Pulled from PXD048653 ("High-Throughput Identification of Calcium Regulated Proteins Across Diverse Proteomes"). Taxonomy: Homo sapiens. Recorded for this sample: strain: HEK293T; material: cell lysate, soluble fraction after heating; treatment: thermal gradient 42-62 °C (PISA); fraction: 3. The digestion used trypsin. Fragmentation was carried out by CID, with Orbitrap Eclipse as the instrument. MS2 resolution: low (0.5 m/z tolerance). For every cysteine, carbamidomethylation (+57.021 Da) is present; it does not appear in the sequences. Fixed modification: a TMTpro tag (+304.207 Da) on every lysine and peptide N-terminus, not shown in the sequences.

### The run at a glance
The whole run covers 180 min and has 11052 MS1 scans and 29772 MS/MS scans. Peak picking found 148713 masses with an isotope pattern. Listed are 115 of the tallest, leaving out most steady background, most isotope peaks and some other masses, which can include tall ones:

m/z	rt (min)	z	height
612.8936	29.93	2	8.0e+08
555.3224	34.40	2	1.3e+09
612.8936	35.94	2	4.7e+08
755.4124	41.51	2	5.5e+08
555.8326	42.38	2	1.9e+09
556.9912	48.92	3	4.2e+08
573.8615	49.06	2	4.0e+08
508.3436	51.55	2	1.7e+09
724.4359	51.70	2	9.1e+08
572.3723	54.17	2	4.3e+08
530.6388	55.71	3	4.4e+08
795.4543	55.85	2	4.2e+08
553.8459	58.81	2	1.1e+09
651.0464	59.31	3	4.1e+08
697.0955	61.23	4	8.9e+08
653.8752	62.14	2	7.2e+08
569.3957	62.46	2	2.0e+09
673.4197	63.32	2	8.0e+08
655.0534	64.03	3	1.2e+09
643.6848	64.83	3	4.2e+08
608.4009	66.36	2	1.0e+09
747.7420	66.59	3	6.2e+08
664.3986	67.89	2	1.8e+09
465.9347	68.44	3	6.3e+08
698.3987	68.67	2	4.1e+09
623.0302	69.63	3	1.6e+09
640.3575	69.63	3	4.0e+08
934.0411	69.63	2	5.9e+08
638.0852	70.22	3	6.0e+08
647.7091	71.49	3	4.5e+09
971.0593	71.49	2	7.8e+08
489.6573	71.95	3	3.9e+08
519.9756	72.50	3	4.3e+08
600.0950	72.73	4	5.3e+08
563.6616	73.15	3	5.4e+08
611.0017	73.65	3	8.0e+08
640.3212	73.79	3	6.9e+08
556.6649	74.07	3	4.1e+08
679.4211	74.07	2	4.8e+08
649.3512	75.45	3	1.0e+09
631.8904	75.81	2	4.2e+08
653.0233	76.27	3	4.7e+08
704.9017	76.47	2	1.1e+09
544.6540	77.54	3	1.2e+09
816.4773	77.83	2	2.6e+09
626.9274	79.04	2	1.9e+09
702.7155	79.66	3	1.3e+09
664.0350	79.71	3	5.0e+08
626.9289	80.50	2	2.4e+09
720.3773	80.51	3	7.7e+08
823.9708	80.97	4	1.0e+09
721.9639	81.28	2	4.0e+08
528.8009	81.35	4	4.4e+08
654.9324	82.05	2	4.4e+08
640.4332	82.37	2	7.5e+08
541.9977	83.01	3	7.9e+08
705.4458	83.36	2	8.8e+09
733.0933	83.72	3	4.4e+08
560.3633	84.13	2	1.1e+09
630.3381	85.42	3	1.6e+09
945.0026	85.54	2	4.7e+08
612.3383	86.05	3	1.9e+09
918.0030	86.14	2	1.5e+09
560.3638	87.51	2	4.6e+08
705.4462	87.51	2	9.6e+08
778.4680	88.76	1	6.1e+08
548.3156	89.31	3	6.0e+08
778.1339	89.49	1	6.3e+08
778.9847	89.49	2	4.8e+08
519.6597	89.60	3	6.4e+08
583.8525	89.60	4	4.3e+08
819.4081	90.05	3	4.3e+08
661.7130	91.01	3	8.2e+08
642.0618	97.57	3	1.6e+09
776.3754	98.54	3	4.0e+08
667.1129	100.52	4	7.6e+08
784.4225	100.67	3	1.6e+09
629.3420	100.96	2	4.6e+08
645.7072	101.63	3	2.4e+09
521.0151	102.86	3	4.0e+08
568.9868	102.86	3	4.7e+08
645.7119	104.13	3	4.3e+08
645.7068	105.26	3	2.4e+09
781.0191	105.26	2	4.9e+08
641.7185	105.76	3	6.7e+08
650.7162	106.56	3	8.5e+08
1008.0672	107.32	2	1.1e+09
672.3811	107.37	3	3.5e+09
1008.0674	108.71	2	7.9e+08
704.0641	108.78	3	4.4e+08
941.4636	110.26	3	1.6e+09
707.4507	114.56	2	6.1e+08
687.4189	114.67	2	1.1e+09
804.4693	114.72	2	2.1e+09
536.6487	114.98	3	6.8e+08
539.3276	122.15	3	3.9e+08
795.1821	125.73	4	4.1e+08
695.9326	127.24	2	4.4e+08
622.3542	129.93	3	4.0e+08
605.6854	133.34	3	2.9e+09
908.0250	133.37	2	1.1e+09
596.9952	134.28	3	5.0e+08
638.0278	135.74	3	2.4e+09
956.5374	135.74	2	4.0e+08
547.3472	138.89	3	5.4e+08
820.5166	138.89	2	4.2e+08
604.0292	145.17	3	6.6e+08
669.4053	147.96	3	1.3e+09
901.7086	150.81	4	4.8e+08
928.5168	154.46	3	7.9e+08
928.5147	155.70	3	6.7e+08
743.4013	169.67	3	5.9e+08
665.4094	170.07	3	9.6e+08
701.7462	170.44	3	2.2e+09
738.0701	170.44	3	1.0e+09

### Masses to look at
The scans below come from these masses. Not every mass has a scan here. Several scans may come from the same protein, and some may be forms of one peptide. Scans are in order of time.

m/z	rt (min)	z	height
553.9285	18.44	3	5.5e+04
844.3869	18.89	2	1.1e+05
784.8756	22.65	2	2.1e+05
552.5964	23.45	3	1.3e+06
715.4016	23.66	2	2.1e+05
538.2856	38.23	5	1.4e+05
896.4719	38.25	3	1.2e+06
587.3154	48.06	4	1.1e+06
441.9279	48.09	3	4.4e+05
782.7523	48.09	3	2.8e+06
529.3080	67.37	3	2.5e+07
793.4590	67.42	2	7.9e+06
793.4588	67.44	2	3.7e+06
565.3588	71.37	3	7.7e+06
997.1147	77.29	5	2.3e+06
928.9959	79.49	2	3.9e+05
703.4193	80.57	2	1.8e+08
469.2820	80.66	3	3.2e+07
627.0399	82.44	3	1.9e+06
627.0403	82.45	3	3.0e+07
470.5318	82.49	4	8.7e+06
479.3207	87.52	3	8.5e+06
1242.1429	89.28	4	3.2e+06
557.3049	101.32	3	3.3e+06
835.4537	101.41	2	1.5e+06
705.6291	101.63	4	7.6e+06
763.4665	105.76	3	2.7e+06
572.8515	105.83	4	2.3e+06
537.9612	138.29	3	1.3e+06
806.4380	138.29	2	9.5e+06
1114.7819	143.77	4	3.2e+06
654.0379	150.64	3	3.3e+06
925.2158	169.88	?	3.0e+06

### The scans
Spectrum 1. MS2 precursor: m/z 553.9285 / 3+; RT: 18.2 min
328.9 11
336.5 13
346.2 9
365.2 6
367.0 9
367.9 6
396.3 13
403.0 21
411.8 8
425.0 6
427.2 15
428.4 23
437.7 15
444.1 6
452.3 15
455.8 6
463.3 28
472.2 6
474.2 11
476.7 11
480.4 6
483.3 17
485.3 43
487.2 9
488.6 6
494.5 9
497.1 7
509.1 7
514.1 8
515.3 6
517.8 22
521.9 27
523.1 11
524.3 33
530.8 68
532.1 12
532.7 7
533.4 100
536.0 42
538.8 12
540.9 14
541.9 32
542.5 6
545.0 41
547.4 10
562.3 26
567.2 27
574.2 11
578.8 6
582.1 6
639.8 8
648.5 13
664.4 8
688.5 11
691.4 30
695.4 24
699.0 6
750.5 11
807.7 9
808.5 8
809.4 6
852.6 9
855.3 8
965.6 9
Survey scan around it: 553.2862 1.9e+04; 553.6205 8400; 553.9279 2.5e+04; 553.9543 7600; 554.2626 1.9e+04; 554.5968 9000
What each peak is: 365.2 -> y2 | 428.4 -> y6(2+) | 452.3 -> y3 | 463.3 -> b2 | 474.2 -> b6-H2O(2+) | 483.3 -> b6(2+) | 485.3 -> y7(2+) | 547.4 -> b7(2+) | 562.3 -> b3 | 567.2 -> y4 | 648.5 -> b9(2+) | 691.4 -> b4 | 695.4 -> y5 | 855.3 -> y6 | 965.6 -> b6
Proposed peptides: {"SAVENCQDSW(kyn)R": "high"}
Source protein: 6-phosphogluconate dehydrogenase, decarboxylating (PGD, P52209)

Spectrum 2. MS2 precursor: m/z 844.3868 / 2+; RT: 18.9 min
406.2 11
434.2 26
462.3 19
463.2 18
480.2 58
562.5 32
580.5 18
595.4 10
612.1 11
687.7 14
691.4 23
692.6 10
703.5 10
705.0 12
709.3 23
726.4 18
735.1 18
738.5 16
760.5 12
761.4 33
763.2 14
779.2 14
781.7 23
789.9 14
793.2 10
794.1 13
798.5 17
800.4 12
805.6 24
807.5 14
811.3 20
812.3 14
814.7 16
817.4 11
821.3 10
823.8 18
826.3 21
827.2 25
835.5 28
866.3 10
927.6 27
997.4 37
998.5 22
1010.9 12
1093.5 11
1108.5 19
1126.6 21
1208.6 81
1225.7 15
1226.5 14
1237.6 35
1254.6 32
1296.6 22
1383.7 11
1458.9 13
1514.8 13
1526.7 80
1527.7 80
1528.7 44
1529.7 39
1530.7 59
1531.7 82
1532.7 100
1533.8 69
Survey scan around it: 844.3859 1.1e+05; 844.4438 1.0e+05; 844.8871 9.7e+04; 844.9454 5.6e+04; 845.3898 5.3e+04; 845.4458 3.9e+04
Relative to scan 1, the neutral mass is about 28.00 Da heavier. Recurring here: that scan's b3 and b4. Moved by the same mass: that scan's y3 to 480.2.
What each peak is: 480.2 -> y3 | 562.5 -> b3 | 691.4 -> b4 | 692.6 -> b4 13C | 835.5 -> prec-H2O(2+) | 866.3 -> y6-NH3 | 997.4 -> y7 | 998.5 -> y7 13C | 1093.5 -> b7 | 1126.6 -> y8 | 1208.6 -> b8 | 1296.6 -> y10
Proposed peptides: {"SAVENCQDSW(diox)R": "high"}
Source protein: 6-phosphogluconate dehydrogenase, decarboxylating (PGD, P52209)

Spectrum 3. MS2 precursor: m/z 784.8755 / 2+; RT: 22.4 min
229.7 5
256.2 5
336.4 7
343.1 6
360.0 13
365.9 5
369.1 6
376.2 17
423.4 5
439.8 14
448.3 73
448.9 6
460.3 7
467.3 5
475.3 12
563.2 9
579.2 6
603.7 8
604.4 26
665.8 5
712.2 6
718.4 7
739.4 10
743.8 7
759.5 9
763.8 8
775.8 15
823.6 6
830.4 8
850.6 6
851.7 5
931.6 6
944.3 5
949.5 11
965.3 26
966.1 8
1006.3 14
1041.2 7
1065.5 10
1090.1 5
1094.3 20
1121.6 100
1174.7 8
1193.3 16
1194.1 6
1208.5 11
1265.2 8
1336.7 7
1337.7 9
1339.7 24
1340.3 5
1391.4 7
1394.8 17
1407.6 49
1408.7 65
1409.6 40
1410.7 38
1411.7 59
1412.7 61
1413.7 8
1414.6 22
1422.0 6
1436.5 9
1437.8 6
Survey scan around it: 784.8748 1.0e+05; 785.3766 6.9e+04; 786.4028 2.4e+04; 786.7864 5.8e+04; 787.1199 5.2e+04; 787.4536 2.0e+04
What each peak is: 343.1 -> y2-H2O | 376.2 -> b1 | 448.3 -> y3 | 475.3 -> b2 | 563.2 -> y4 | 604.4 -> b3 | 718.4 -> b4 | 775.8 -> prec-H2O(2+) | 965.3 -> y7 | 1006.3 -> b6 | 1094.3 -> y8 | 1121.6 -> b7 | 1208.5 -> b8 | 1394.8 -> b9
Proposed peptides: {"AVENCQDSWR": "very high"}
Source protein: 6-phosphogluconate dehydrogenase, decarboxylating (PGD, P52209)

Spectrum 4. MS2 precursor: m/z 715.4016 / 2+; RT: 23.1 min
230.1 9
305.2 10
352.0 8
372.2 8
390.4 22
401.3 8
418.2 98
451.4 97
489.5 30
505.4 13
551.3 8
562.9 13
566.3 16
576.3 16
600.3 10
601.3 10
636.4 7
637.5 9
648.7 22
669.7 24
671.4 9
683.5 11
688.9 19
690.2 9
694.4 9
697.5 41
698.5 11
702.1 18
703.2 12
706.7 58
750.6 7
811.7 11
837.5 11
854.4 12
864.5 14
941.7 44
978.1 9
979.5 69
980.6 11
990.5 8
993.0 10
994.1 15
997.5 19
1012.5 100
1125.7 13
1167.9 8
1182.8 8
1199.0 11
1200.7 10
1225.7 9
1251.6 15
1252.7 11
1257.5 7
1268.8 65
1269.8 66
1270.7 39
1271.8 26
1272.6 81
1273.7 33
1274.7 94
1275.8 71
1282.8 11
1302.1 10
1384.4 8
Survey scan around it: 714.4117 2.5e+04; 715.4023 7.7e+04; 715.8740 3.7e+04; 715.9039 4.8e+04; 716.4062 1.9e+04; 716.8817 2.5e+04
What each peak is: 390.4 -> a1 | 418.2 -> b1 | 451.4 -> y1 | 489.5 -> b2 | 566.3 -> y2 | 576.3 -> b3 | 637.5 -> y3 | 694.4 -> y4 | 706.7 -> prec-H2O(2+) | 837.5 -> y5-NH3 | 854.4 -> y5 | 864.5 -> b6 | 941.7 -> y6 | 979.5 -> b7 | 980.6 -> b7 13C | 1012.5 -> y7
Proposed peptides: {"IASCGADK": "very high"}
Source protein: Apoptotic protease-activating factor 1 (APAF1, O14727)

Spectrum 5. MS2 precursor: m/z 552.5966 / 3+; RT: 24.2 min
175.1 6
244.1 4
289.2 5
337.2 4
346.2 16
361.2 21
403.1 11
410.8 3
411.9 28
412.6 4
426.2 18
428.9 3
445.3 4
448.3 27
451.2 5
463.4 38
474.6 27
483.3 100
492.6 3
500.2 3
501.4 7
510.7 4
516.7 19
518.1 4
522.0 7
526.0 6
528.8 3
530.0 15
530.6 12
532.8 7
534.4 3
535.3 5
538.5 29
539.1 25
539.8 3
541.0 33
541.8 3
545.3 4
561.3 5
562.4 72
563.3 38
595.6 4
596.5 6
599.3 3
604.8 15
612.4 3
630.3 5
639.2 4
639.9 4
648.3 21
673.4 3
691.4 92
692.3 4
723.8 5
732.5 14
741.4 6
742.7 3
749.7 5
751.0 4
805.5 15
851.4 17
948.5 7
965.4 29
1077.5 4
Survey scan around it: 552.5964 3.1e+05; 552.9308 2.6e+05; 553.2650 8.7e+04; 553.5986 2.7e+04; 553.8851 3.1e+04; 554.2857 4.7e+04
Relative to scan 1, the neutral mass is about 4.00 Da lighter. Recurring here: that scan's b2, b3 and b9(2+). Shifted by that mass, divided by the ion's charge: scan 1's y2 to 361.2, y3 to 448.3, y4 to 563.3, y6 to 851.4, y6(2+) to 426.2.
What each peak is: 175.1 -> y1 | 346.2 -> y5(2+) | 361.2 -> y2 | 403.1 -> b5(2+) | 426.2 -> y6(2+) | 445.3 -> b2-H2O | 448.3 -> y3 | 463.4 -> b2 | 483.3 -> y7(2+) or b6(2+) | 534.4 -> a3 | 538.5 -> b7-H2O(2+) | 562.4 -> b3 | 563.3 -> y4 | 604.8 -> b8(2+) | 648.3 -> b9(2+) | 691.4 -> b4 or y5 | 732.5 -> b10-H2O(2+) | 741.4 -> b10(2+) | 805.5 -> b5 | 851.4 -> y6 | 965.4 -> y7 or b6
Proposed peptides: {"SAVENCQDSWR": "very high"}
Source protein: 6-phosphogluconate dehydrogenase, decarboxylating (PGD, P52209)

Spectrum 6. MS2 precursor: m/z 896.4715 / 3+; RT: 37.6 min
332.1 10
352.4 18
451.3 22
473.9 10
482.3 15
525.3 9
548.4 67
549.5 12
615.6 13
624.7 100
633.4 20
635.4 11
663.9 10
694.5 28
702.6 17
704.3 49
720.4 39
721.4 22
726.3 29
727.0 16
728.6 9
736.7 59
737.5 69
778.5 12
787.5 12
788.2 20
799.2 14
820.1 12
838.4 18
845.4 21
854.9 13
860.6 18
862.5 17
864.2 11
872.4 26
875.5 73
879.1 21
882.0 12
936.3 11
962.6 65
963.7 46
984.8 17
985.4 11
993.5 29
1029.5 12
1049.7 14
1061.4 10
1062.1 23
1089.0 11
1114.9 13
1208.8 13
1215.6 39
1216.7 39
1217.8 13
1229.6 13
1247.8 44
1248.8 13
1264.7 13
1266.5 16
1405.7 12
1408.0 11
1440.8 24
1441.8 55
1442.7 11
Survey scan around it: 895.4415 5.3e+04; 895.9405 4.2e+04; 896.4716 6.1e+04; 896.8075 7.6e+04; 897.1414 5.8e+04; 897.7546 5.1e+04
What each peak is: 451.3 -> y1 | 525.3 -> y7(2+) | 548.4 -> y2 | 549.5 -> y2 13C | 624.7 -> y9(2+) | 633.4 -> b4 | 635.4 -> y3 | 720.4 -> b5 | 721.4 -> b5 13C | 736.7 -> y11(2+) or y4 | 787.5 -> y12(2+) | 820.1 -> b14(2+) | 936.3 -> y15(2+) | 962.6 -> y6 | 963.7 -> y6 13C | 984.8 -> y16(2+) | 985.4 -> b8 | 1049.7 -> y7 | 1215.6 -> b10 | 1247.8 -> y9 | 1248.8 -> y9 13C | 1440.8 -> b12
Proposed peptides: {"EGAASPAPETPQPTSPETSPK": "very high"}
Source protein: Coiled-coil domain-containing protein 9 (CCDC9, Q9Y3X0)

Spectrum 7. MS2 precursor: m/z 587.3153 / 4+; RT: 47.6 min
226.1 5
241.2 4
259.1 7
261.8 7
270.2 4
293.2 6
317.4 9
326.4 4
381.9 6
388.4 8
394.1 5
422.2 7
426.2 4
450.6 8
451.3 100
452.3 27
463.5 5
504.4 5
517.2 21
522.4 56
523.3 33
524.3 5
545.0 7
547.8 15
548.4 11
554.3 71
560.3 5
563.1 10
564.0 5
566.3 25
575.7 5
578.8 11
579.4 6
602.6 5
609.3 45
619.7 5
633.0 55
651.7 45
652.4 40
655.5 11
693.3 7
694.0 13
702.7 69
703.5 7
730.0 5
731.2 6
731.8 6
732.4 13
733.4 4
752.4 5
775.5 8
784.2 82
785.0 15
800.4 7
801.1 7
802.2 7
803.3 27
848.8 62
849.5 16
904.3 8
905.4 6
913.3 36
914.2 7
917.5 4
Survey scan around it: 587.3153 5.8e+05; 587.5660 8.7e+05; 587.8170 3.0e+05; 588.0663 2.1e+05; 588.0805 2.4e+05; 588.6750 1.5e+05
What each peak is: 451.3 -> y1 | 452.3 -> y1 13C | 504.4 -> y2-H2O | 522.4 -> y2 | 545.0 -> b7(2+) | 602.6 -> b8(2+) | 651.7 -> y3 or b9(2+) | 702.7 -> b10(2+) | 784.2 -> b11(2+) | 848.8 -> b12(2+) | 913.3 -> b13(2+)
Proposed peptides: {"ADLEAQRDVTYEEAK": "very high"}
Source protein: Ras-related protein Rab-14 (RAB14, P61106)

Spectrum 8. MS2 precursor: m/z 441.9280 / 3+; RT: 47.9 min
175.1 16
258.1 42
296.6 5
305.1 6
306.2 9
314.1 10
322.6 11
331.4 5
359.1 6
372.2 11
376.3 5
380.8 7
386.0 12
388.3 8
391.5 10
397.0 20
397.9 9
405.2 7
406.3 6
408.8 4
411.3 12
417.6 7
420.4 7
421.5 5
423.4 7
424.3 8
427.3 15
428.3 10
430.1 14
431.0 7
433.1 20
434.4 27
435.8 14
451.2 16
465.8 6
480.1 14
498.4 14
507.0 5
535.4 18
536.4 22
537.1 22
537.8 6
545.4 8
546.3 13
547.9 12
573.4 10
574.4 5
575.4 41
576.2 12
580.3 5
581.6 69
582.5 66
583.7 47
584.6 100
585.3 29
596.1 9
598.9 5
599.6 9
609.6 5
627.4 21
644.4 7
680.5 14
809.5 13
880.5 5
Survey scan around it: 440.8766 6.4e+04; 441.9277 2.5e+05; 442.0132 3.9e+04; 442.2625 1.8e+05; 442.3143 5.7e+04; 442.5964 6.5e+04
What each peak is: 175.1 -> y1 | 258.1 -> y4(2+) | 331.4 -> y2 | 372.2 -> y6(2+) | 434.4 -> b1 | 498.4 -> y4-NH3 | 575.4 -> b7(2+) | 581.6 -> b2 | 644.4 -> y5 | 680.5 -> b3 | 809.5 -> b4 | 880.5 -> b5
Proposed peptides: {"EFVEALRR": "very high"}
Source protein: Interferon-induced helicase C domain-containing protein 1 (IFIH1, Q9BYX4)

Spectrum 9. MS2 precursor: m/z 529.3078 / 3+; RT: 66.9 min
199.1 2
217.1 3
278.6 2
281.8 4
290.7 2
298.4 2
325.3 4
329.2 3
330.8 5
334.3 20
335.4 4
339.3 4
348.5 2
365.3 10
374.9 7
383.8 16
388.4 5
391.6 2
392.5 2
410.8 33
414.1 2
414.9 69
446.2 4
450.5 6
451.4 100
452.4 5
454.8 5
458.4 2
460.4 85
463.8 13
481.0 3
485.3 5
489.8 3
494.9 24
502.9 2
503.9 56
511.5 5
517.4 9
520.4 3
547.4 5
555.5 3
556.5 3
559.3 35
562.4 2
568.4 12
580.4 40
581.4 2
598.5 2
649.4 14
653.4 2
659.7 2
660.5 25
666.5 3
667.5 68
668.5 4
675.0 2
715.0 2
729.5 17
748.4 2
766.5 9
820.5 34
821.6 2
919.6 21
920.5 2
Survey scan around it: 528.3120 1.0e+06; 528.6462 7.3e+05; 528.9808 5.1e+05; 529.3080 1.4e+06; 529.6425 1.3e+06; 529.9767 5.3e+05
What each peak is: 290.7 -> y2(2+) | 334.3 -> y3(2+) | 383.8 -> y4(2+) | 410.8 -> b4(2+) | 451.4 -> y1 | 452.4 -> y1 13C | 460.4 -> b5(2+) | 463.8 -> y5(2+) | 494.9 -> b6-H2O(2+) | 503.9 -> b6(2+) | 520.4 -> y6(2+) | 547.4 -> b2 | 559.3 -> b7-H2O(2+) | 562.4 -> y2-H2O | 580.4 -> y2 | 581.4 -> y2 13C | 649.4 -> y3-H2O | 660.5 -> b3 | 667.5 -> y3 | 668.5 -> y3 13C | 766.5 -> y4 | 820.5 -> b4 | 821.6 -> b4 13C | 919.6 -> b5 | 920.5 -> b5 13C
Proposed peptides: {"ELLCVSEK": "very high"}
Source protein: Inositol polyphosphate 1-phosphatase (INPP1, P49441)

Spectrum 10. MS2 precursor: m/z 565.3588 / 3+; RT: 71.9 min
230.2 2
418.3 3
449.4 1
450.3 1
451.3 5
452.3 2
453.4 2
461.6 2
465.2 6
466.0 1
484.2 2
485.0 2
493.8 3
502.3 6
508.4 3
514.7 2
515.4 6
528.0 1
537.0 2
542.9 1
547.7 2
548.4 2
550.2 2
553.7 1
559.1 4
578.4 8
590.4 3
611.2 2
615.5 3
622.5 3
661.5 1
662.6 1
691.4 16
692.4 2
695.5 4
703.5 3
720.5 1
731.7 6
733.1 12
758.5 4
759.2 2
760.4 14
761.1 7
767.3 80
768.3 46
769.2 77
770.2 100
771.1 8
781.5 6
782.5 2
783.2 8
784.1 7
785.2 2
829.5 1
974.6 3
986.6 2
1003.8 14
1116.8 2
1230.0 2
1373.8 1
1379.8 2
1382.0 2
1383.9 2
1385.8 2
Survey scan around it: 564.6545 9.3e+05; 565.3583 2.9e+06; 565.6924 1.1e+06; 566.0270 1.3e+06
What each peak is: 465.2 -> b1 | 466.0 -> b1 13C | 502.3 -> y6(2+) | 559.1 -> y7(2+) | 578.4 -> b2 | 590.4 -> y2-NH3 | 615.5 -> y8(2+) | 691.4 -> b3 | 692.4 -> b3 13C | 703.5 -> y3-NH3 | 760.4 -> b8(2+) | 974.6 -> b6 | 986.6 -> y6-NH3 | 1003.8 -> y6 | 1116.8 -> y7
Proposed peptides: {"CIIPSVIKR": "very high"}
Source protein: Actin-related protein 10 (ACTR10, Q9NZ32)

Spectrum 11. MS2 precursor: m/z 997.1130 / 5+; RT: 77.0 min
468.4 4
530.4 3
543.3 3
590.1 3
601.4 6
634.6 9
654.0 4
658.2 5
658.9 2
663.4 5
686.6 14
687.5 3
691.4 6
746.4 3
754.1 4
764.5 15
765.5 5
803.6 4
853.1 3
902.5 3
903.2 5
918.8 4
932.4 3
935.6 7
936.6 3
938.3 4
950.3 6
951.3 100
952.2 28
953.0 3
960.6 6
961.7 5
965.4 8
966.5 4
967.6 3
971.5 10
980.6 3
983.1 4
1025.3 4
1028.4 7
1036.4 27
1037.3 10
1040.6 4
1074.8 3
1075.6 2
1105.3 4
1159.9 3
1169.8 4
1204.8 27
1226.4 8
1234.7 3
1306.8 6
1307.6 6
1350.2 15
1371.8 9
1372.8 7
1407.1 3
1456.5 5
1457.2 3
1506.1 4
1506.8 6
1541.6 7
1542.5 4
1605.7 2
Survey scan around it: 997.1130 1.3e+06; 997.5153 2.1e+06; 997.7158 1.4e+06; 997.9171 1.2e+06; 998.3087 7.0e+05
What each peak is: 468.4 -> y5(2+) | 663.4 -> b3 | 686.6 -> y9(2+) | 764.5 -> b4 | 765.5 -> b4 13C | 935.6 -> y5 | 936.6 -> y5 13C | 951.3 -> y11(2+) | 960.6 -> b6 | 961.7 -> b6 13C | 983.1 -> b12(2+) | 1036.4 -> y13(2+) | 1040.6 -> b13(2+) | 1204.8 -> b24(3+) | 1226.4 -> y24(3+) | 1306.8 -> b9 | 1307.6 -> b9 13C | 1371.8 -> y9 | 1372.8 -> y9 13C | 1456.5 -> b20(2+)
Proposed peptides: {"ETQTPVM(ox)AQPKEDEEEDDDVVAPKPPIEPEEEK": "very high"}
Source protein: Cytoplasmic dynein 1 intermediate chain 2 (DYNC1I2, Q13409)

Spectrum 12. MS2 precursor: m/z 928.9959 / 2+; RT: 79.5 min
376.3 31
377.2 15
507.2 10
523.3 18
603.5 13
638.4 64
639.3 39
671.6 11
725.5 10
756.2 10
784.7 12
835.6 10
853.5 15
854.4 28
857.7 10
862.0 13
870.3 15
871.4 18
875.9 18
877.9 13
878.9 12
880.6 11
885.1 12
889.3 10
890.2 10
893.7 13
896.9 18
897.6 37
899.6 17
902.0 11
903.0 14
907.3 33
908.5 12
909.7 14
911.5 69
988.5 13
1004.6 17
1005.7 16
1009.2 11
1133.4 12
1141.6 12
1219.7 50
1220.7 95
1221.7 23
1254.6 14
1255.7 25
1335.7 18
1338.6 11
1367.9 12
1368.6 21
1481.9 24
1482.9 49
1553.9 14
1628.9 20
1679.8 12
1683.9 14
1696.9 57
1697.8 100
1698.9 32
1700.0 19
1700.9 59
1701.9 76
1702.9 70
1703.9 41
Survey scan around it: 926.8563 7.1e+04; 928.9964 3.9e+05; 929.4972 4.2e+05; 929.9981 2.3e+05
What each peak is: 376.3 -> b1 | 523.3 -> b2 | 603.5 -> y5 | 638.4 -> b3 | 725.5 -> b4 | 835.6 -> b5-H2O | 853.5 -> b5 | 1004.6 -> y8 | 1141.6 -> b7 | 1219.7 -> y10 | 1254.6 -> b8 | 1367.9 -> b9 | 1481.9 -> y12 | 1553.9 -> a11
Proposed peptides: {"AFDSQCQILLTTR": "high"}
Source protein: Apoptotic protease-activating factor 1 (APAF1, O14727)

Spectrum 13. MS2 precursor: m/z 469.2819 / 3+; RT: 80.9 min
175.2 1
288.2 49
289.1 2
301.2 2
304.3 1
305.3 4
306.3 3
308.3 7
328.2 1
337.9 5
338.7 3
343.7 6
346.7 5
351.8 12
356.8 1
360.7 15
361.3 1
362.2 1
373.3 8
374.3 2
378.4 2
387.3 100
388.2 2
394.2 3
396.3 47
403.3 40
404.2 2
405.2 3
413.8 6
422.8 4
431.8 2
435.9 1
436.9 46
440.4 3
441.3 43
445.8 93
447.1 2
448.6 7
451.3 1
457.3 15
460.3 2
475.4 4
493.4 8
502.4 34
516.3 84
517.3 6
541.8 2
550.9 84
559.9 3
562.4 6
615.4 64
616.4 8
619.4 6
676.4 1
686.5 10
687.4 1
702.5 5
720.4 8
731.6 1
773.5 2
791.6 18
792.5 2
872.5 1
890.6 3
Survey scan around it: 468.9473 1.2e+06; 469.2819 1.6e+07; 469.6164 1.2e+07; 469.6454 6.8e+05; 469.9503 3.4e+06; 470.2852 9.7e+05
What each peak is: 288.2 -> y2 | 308.3 -> y5(2+) | 343.7 -> y6(2+) | 351.8 -> b5-H2O(2+) | 360.7 -> b5(2+) | 387.3 -> b6-H2O(2+) | 394.2 -> y7(2+) | 396.3 -> b6(2+) | 403.3 -> y3 | 404.2 -> y3 13C | 413.8 -> y8-H2O(2+) | 422.8 -> y8(2+) | 436.9 -> b7-H2O(2+) | 445.8 -> b7(2+) | 457.3 -> b2-H2O or y9-H2O(2+) | 475.4 -> b2 | 493.4 -> b8-H2O(2+) | 502.4 -> b8(2+) | 516.3 -> y4 | 517.3 -> y4 13C | 550.9 -> b9-H2O(2+) | 559.9 -> b9(2+) | 562.4 -> b3 | 615.4 -> y5 | 619.4 -> b4 | 686.5 -> y6 | 687.4 -> y6 13C | 702.5 -> b5-H2O | 720.4 -> b5 | 773.5 -> b6-H2O | 791.6 -> b6 | 792.5 -> b6 13C | 890.6 -> b7
Proposed peptides: {"GLSGTAVLDLR": "very high"}
Source protein: Aminopeptidase B (RNPEP, Q9H4A4)

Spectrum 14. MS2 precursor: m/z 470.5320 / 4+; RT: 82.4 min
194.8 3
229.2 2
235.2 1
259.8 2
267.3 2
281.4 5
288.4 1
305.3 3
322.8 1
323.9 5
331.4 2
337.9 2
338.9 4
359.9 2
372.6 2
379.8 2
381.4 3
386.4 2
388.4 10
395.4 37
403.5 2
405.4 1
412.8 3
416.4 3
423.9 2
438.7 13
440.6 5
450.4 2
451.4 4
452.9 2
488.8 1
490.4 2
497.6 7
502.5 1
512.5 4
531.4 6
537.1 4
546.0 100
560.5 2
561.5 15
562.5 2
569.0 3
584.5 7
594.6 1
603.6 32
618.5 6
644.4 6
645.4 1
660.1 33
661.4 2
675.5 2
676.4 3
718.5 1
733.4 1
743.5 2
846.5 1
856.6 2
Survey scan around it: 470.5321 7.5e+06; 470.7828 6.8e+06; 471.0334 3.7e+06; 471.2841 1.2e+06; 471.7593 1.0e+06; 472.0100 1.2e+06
What each peak is: 281.4 -> y4(2+) | 381.4 -> y6(2+) | 531.4 -> b2 | 561.5 -> y4 | 562.5 -> y4 13C | 603.6 -> b8(2+) | 660.1 -> b9(2+)
Proposed peptides: {"LIQFLQASITERR": "high"}
Source protein: PI-PLC X domain-containing protein 3 (PLCXD3, Q63HM9)

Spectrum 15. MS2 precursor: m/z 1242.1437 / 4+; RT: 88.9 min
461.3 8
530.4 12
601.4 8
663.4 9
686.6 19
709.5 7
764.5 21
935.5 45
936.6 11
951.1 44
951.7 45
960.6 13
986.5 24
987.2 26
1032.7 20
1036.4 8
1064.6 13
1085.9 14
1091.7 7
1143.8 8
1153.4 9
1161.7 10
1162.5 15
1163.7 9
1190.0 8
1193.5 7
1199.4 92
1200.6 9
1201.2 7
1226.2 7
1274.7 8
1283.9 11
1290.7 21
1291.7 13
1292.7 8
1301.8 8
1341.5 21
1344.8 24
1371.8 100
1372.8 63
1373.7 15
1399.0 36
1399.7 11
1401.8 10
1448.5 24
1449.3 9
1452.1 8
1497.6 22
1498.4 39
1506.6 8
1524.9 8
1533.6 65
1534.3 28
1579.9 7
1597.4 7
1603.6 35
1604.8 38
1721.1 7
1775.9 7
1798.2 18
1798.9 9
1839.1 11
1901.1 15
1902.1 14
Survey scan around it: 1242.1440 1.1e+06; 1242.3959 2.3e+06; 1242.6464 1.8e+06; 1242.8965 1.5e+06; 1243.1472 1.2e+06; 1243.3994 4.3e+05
Compared with scan 11, this peptide measures about 15.98 Da lighter. Recurring here: that scan's b3, b4, b6, y5, y9, y9(2+), y11(2+) and y13(2+). Shifted by that mass, divided by the ion's charge: that scan's b9 to 1290.7, b13(2+) to 1032.7, b20(2+) to 1448.5, b24(3+) to 1199.4.
What each peak is: 663.4 -> b3 | 686.6 -> y9(2+) | 709.5 -> y3 | 764.5 -> b4 | 935.5 -> y5 | 936.6 -> y5 13C | 951.1 -> y11(2+) | 960.6 -> b6 | 986.5 -> y12(2+) | 1032.7 -> b13(2+) | 1036.4 -> y13(2+) | 1064.6 -> y6 | 1085.9 -> y14(2+) | 1091.7 -> b7 | 1161.7 -> b15(2+) | 1162.5 -> b8 | 1163.7 -> b8 13C | 1199.4 -> b24(3+) | 1274.7 -> y8 | 1283.9 -> b17(2+) | 1290.7 -> b9 | 1291.7 -> b9 13C | 1341.5 -> b18(2+) | 1344.8 -> b28(3+) | 1371.8 -> y9 | 1372.8 -> y9 13C | 1399.0 -> b19(2+) | 1401.8 -> y29(3+) | 1448.5 -> b20(2+) | 1452.1 -> y20(2+) | 1497.6 -> b21(2+) | 1533.6 -> b22(2+) | 1798.2 -> b24(2+) | 1901.1 -> y11 | 1902.1 -> y11 13C
Proposed peptides: {"ETQTPVMAQPKEDEEEDDDVVAPKPPIEPEEEK": "very high"}
Source protein: Cytoplasmic dynein 1 intermediate chain 2 (DYNC1I2, Q13409)

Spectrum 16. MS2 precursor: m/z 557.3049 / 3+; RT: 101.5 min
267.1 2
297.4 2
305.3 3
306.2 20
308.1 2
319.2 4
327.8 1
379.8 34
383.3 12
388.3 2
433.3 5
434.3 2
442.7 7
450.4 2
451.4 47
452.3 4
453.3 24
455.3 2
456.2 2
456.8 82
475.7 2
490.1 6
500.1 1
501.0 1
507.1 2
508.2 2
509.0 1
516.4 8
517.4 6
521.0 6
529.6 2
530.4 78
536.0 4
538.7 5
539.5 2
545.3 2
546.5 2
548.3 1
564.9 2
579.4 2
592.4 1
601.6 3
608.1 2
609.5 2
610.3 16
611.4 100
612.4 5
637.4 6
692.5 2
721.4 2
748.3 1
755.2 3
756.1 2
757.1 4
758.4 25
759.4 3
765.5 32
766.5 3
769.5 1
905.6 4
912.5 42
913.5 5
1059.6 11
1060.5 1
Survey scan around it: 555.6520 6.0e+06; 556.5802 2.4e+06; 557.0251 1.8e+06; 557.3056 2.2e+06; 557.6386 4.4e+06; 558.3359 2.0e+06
What each peak is: 306.2 -> y2(2+) | 379.8 -> y3(2+) | 383.3 -> b4(2+) | 451.4 -> y1 | 452.3 -> y1 13C | 453.3 -> y4(2+) | 456.8 -> b5(2+) | 530.4 -> b6(2+) | 610.3 -> b7(2+) | 611.4 -> y2 | 612.4 -> y2 13C | 637.4 -> b3 | 758.4 -> y3 | 759.4 -> y3 13C | 765.5 -> b4 | 766.5 -> b4 13C | 905.6 -> y4 | 912.5 -> b5 | 913.5 -> b5 13C | 1059.6 -> b6 | 1060.5 -> b6 13C
Proposed peptides: {"QGFQFFCK": "very high"}
Source protein: Guanine nucleotide exchange factor VAV2 (VAV2, P52735)

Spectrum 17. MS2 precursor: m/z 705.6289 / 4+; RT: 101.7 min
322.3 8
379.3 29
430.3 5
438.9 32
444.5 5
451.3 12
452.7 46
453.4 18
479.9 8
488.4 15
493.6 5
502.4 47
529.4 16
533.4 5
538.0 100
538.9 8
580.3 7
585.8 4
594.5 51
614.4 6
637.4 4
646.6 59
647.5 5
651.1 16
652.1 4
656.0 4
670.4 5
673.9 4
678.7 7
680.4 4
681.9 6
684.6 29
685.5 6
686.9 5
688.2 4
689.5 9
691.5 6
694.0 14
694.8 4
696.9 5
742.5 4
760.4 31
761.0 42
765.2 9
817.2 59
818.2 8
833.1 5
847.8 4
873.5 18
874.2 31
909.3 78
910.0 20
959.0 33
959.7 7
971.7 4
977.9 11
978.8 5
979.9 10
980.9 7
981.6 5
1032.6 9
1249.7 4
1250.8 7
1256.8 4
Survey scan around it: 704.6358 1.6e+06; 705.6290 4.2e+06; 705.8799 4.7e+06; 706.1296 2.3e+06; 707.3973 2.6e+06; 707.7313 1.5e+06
What each peak is: 322.3 -> b3(2+) | 379.3 -> b4(2+) | 451.3 -> y1 | 452.7 -> b5(2+) | 502.4 -> b6(2+) | 529.4 -> b2 | 533.4 -> y6(2+) | 538.0 -> b7(2+) | 594.5 -> b8(2+) | 614.4 -> y2 | 646.6 -> y8(2+) | 651.1 -> b9(2+) | 694.0 -> y9-H2O(2+) | 742.5 -> y3 | 760.4 -> y10(2+) | 765.2 -> b11(2+) | 817.2 -> y11(2+) | 873.5 -> y12(2+) | 909.3 -> y13(2+) | 959.0 -> y14(2+)
Proposed peptides: {"SHNNFVAILDLPEGEHQYK": "very high"}
Source protein: 5'-AMP-activated protein kinase subunit beta-1 (PRKAB1, Q9Y478)

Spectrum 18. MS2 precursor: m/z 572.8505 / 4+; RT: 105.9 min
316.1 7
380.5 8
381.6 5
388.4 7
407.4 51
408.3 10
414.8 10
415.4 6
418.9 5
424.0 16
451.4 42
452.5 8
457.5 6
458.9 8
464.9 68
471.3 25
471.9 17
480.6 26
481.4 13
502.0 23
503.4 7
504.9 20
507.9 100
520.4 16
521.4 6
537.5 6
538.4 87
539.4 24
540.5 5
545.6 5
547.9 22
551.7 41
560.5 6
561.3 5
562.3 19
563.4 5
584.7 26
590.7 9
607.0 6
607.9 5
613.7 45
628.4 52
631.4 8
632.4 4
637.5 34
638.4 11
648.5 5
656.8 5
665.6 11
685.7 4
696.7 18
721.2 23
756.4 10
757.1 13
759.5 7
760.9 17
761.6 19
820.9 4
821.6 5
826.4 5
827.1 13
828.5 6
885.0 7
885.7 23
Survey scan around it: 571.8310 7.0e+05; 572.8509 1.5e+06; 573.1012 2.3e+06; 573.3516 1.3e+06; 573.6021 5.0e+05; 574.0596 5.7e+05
What each peak is: 414.8 -> b6-H2O(2+) | 424.0 -> b6(2+) | 451.4 -> y1 | 452.5 -> y1 13C | 471.3 -> b7-H2O(2+) | 480.6 -> b7(2+) | 503.4 -> b2 | 520.4 -> y2-H2O | 538.4 -> y2 | 539.4 -> y2 13C | 560.5 -> b3 | 631.4 -> b4 | 632.4 -> b4 13C | 637.5 -> y3 | 638.4 -> y3 13C | 665.6 -> y6(2+) | 696.7 -> b8(2+) | 759.5 -> b5
Proposed peptides: {"VVGAQSLKEMVSK": "very high"}
Source protein: 6-phosphogluconate dehydrogenase, decarboxylating (PGD, P52209)

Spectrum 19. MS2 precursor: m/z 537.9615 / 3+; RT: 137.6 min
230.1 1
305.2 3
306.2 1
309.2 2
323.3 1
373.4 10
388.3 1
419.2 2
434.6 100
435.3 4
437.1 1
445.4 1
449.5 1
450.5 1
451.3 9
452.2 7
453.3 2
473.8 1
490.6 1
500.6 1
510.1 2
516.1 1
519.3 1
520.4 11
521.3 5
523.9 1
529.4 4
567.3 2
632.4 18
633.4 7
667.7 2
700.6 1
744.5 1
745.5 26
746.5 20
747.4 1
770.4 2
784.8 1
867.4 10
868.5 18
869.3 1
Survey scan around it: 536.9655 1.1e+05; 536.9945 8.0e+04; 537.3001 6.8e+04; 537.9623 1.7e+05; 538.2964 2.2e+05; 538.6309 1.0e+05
What each peak is: 373.4 -> b4(2+) | 419.2 -> y3-H2O | 434.6 -> y7(2+) | 632.4 -> b3 | 633.4 -> b3 13C | 745.5 -> b4 | 770.4 -> y6 | 867.4 -> y7
Proposed peptides: {"VDIIPGFEFDR": "very high"}
Source protein: Aminopeptidase B (RNPEP, Q9H4A4)

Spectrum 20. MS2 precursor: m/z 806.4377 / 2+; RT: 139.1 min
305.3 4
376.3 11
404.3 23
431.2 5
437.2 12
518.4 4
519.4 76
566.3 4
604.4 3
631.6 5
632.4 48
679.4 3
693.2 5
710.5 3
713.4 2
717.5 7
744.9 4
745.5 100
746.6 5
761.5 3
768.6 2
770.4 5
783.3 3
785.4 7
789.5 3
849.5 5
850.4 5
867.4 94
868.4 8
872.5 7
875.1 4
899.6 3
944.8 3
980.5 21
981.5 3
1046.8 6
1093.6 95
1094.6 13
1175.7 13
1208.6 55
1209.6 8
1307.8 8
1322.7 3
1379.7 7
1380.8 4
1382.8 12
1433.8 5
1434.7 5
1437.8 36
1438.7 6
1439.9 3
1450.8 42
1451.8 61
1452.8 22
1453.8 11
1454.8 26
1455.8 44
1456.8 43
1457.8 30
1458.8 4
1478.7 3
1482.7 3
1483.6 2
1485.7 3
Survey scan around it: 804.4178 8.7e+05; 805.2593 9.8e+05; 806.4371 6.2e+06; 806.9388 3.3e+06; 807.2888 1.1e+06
Same neutral mass as scan 19, at another charge, but 2 min later. Recurring here: that scan's b3, b4, y6 and y7.
What each peak is: 376.3 -> a1 | 404.3 -> b1 | 437.2 -> y3 | 519.4 -> b2 | 566.3 -> y4 | 604.4 -> a3 | 632.4 -> b3 | 713.4 -> y5 | 717.5 -> a4 | 745.5 -> b4 | 746.6 -> b4 13C | 770.4 -> y6 | 849.5 -> y7-H2O | 850.4 -> y7-NH3 | 867.4 -> y7 | 868.4 -> y7 13C | 899.6 -> b6 | 980.5 -> y8 | 981.5 -> y8 13C | 1046.8 -> b7 | 1093.6 -> y9 | 1094.6 -> y9 13C | 1175.7 -> b8 | 1208.6 -> y10 | 1209.6 -> y10 13C | 1322.7 -> b9 | 1437.8 -> b10 | 1438.7 -> b10 13C
Proposed peptides: {"VDIIPGFEFDR": "very high"}
Source protein: Aminopeptidase B (RNPEP, Q9H4A4)

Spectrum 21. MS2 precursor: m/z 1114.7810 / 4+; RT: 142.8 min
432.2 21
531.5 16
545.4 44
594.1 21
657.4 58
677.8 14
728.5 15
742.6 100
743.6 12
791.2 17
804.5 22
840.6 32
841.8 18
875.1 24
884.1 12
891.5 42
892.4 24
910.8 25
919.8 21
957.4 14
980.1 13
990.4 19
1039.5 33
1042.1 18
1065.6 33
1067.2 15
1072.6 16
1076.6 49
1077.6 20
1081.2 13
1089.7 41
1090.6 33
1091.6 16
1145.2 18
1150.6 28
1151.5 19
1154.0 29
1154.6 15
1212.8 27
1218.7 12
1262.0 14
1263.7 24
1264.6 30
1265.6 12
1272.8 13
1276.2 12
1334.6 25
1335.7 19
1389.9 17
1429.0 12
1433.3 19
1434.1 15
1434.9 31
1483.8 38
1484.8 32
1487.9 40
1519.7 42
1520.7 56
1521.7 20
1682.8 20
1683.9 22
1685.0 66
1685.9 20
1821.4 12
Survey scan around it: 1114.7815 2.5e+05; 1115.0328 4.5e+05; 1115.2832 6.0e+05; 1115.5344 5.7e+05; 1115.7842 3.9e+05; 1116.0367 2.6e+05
What each peak is: 432.2 -> y3 | 545.4 -> b7(2+) | 594.1 -> b8(2+) | 657.4 -> y5 | 677.8 -> b10(2+) | 742.6 -> b11(2+) | 791.2 -> b12(2+) | 804.5 -> y6 | 840.6 -> b13(2+) | 884.1 -> b14(2+) | 891.5 -> y7 | 892.4 -> y7 13C | 910.8 -> y15(2+) | 957.4 -> b15(2+) | 980.1 -> b23(3+) | 990.4 -> y8 | 1039.5 -> b16(2+) | 1065.6 -> b26(3+) | 1067.2 -> y18-H2O(2+) | 1072.6 -> b7-NH3 | 1089.7 -> b7 or b17(2+) | 1150.6 -> y9 | 1151.5 -> y9 13C | 1154.0 -> b18(2+) | 1263.7 -> y10 | 1334.6 -> y11 | 1335.7 -> y11 13C | 1483.8 -> b11 | 1484.8 -> b11 13C | 1519.7 -> y13 | 1682.8 -> y14 | 1683.9 -> y14 13C
Proposed peptides: {"ERPGSEEPPAEPVSFYTQPFSHYGQALCVSFPQPCR": "very high"}
Source protein: Aminopeptidase B (RNPEP, Q9H4A4)

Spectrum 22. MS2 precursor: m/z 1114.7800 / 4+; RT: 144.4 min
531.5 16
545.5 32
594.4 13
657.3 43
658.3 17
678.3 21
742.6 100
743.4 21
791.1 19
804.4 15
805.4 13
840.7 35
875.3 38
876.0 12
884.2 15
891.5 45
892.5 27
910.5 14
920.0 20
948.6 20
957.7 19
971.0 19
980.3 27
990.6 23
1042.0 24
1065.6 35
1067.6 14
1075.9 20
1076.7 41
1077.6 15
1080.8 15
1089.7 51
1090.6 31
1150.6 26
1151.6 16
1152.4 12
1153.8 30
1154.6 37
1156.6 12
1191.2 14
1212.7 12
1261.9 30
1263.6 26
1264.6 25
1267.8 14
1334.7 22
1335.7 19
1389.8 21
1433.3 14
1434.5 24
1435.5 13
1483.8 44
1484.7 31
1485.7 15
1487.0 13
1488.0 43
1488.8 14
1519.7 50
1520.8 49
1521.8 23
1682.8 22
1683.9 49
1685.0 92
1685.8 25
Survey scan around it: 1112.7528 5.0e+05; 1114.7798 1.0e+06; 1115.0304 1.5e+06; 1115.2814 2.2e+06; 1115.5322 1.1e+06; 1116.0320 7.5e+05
The same precursor as scan 21, but 2 min later. Recurring here: scan 21's y7, y8, y9, y10, y11, y13, y14 and y15(2+).
What each peak is: 545.5 -> b7(2+) | 657.3 -> y5 | 658.3 -> y5 13C | 742.6 -> b11(2+) | 791.1 -> b12(2+) | 804.4 -> y6 | 840.7 -> b13(2+) | 884.2 -> b14(2+) | 891.5 -> y7 | 892.5 -> y7 13C | 910.5 -> y15(2+) | 957.7 -> b15(2+) | 990.6 -> y8 | 1065.6 -> b26(3+) | 1075.9 -> y18(2+) | 1089.7 -> b7 or b17(2+) | 1150.6 -> y9 | 1151.6 -> y9 13C | 1153.8 -> b18(2+) | 1156.6 -> b28(3+) | 1263.6 -> y10 | 1264.6 -> y10 13C | 1334.7 -> y11 | 1335.7 -> y11 13C | 1483.8 -> b11 | 1484.7 -> b11 13C | 1519.7 -> y13 | 1520.8 -> y13 13C | 1682.8 -> y14
Proposed peptides: {"ERPGSEEPPAEPVSFYTQPFSHYGQALCVSFPQPCR": "very high"}
Source protein: Aminopeptidase B (RNPEP, Q9H4A4)

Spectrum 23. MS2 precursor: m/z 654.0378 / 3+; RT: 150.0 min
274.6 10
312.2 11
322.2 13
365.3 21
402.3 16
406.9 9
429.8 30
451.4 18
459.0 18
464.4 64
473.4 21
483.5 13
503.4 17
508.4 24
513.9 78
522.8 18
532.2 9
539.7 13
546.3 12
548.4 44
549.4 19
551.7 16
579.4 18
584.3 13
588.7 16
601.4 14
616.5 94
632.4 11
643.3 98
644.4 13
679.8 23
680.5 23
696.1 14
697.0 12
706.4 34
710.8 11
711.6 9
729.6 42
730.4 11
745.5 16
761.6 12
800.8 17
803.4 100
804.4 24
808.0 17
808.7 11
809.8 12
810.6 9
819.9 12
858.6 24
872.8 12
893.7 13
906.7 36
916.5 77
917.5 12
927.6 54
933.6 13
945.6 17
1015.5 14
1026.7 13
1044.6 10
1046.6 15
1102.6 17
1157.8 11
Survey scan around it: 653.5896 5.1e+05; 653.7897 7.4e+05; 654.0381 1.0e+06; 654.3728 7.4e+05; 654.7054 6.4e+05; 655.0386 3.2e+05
What each peak is: 322.2 -> y2 | 402.3 -> y6(2+) | 429.8 -> b5(2+) | 459.0 -> y7(2+) | 503.4 -> b2 | 508.4 -> y8(2+) | 522.8 -> b7(2+) | 546.3 -> y4 | 551.7 -> y9(2+) | 579.4 -> b8(2+) | 616.5 -> b3 or y10(2+) | 643.3 -> y5 | 644.4 -> y5 13C | 729.6 -> b4 or y12(2+) | 803.4 -> y6 | 804.4 -> y6 13C | 819.9 -> b12(2+) | 858.6 -> b5 | 893.7 -> b13(2+) | 916.5 -> y7 | 917.5 -> y7 13C | 927.6 -> b6-H2O | 945.6 -> b6 | 1015.5 -> y8 | 1026.7 -> b7-H2O | 1044.6 -> b7 | 1102.6 -> y9 | 1157.8 -> b8
Proposed peptides: {"VVIIESVLCPSHFR": "very high"}
Source protein: Actin-related protein 10 (ACTR10, Q9NZ32)

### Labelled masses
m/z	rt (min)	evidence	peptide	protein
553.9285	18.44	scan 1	SAVENCQDSW(kyn)R	PGD
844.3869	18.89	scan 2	SAVENCQDSW(diox)R	PGD
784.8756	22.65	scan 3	AVENCQDSWR	PGD
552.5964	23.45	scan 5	SAVENCQDSWR	PGD
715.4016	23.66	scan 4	IASCGADK	APAF1
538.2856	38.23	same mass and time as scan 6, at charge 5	EGAASPAPETPQPTSPETSPK	CCDC9
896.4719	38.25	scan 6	EGAASPAPETPQPTSPETSPK	CCDC9
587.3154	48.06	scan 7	ADLEAQRDVTYEEAK	RAB14
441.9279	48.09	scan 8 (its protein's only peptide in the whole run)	EFVEALRR	IFIH1 (rests on one peptide)
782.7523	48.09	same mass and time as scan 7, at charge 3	ADLEAQRDVTYEEAK	RAB14
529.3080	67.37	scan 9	ELLCVSEK	INPP1
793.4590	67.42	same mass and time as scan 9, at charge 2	ELLCVSEK	INPP1
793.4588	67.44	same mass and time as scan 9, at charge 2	ELLCVSEK	INPP1
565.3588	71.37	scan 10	CIIPSVIKR	ACTR10
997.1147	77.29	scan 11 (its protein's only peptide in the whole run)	ETQTPVM(ox)AQPKEDEEEDDDVVAPKPPIEPEEEK	DYNC1I2 (rests on one peptide)
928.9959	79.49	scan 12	AFDSQCQILLTTR	APAF1
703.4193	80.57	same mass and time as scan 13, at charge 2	GLSGTAVLDLR	RNPEP
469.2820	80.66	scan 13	GLSGTAVLDLR	RNPEP
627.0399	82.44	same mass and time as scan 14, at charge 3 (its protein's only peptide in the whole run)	LIQFLQASITERR	PLCXD3 (rests on one peptide)
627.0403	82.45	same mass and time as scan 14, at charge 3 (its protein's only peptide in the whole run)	LIQFLQASITERR	PLCXD3 (rests on one peptide)
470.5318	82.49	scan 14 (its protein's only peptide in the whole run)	LIQFLQASITERR	PLCXD3 (rests on one peptide)
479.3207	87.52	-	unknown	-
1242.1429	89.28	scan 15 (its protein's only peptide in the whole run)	ETQTPVMAQPKEDEEEDDDVVAPKPPIEPEEEK	DYNC1I2 (rests on one peptide)
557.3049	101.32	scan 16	QGFQFFCK	VAV2
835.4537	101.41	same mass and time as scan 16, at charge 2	QGFQFFCK	VAV2
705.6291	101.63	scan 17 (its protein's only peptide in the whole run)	SHNNFVAILDLPEGEHQYK	PRKAB1 (rests on one peptide)
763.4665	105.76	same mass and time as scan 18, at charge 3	VVGAQSLKEMVSK	PGD
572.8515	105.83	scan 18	VVGAQSLKEMVSK	PGD
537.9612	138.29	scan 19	VDIIPGFEFDR	RNPEP
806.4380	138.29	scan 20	VDIIPGFEFDR	RNPEP
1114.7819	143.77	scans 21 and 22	ERPGSEEPPAEPVSFYTQPFSHYGQALCVSFPQPCR	RNPEP
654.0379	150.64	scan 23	VVIIESVLCPSHFR	ACTR10
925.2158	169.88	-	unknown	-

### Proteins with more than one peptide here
- Scans 1, 2, 3, 5 and 18: 3 peptides of 6-phosphogluconate dehydrogenase, decarboxylating (PGD, P52209). These scans cover residues 52-64 and 397-407 of its 483 residues.
- Scans 4 and 12: 2 peptides of Apoptotic protease-activating factor 1 (APAF1, O14727). These scans cover residues 253-265 and 630-637 of its 1248 residues.
- Scans 10 and 23: 2 peptides of Actin-related protein 10 (ACTR10, Q9NZ32). These scans cover residues 37-45 and 89-102 of its 417 residues.
- Scans 13, 19, 20, 21 and 22: 3 peptides of Aminopeptidase B (RNPEP, Q9H4A4). These scans cover residues 58-68, 96-131 and 471-481 of its 650 residues.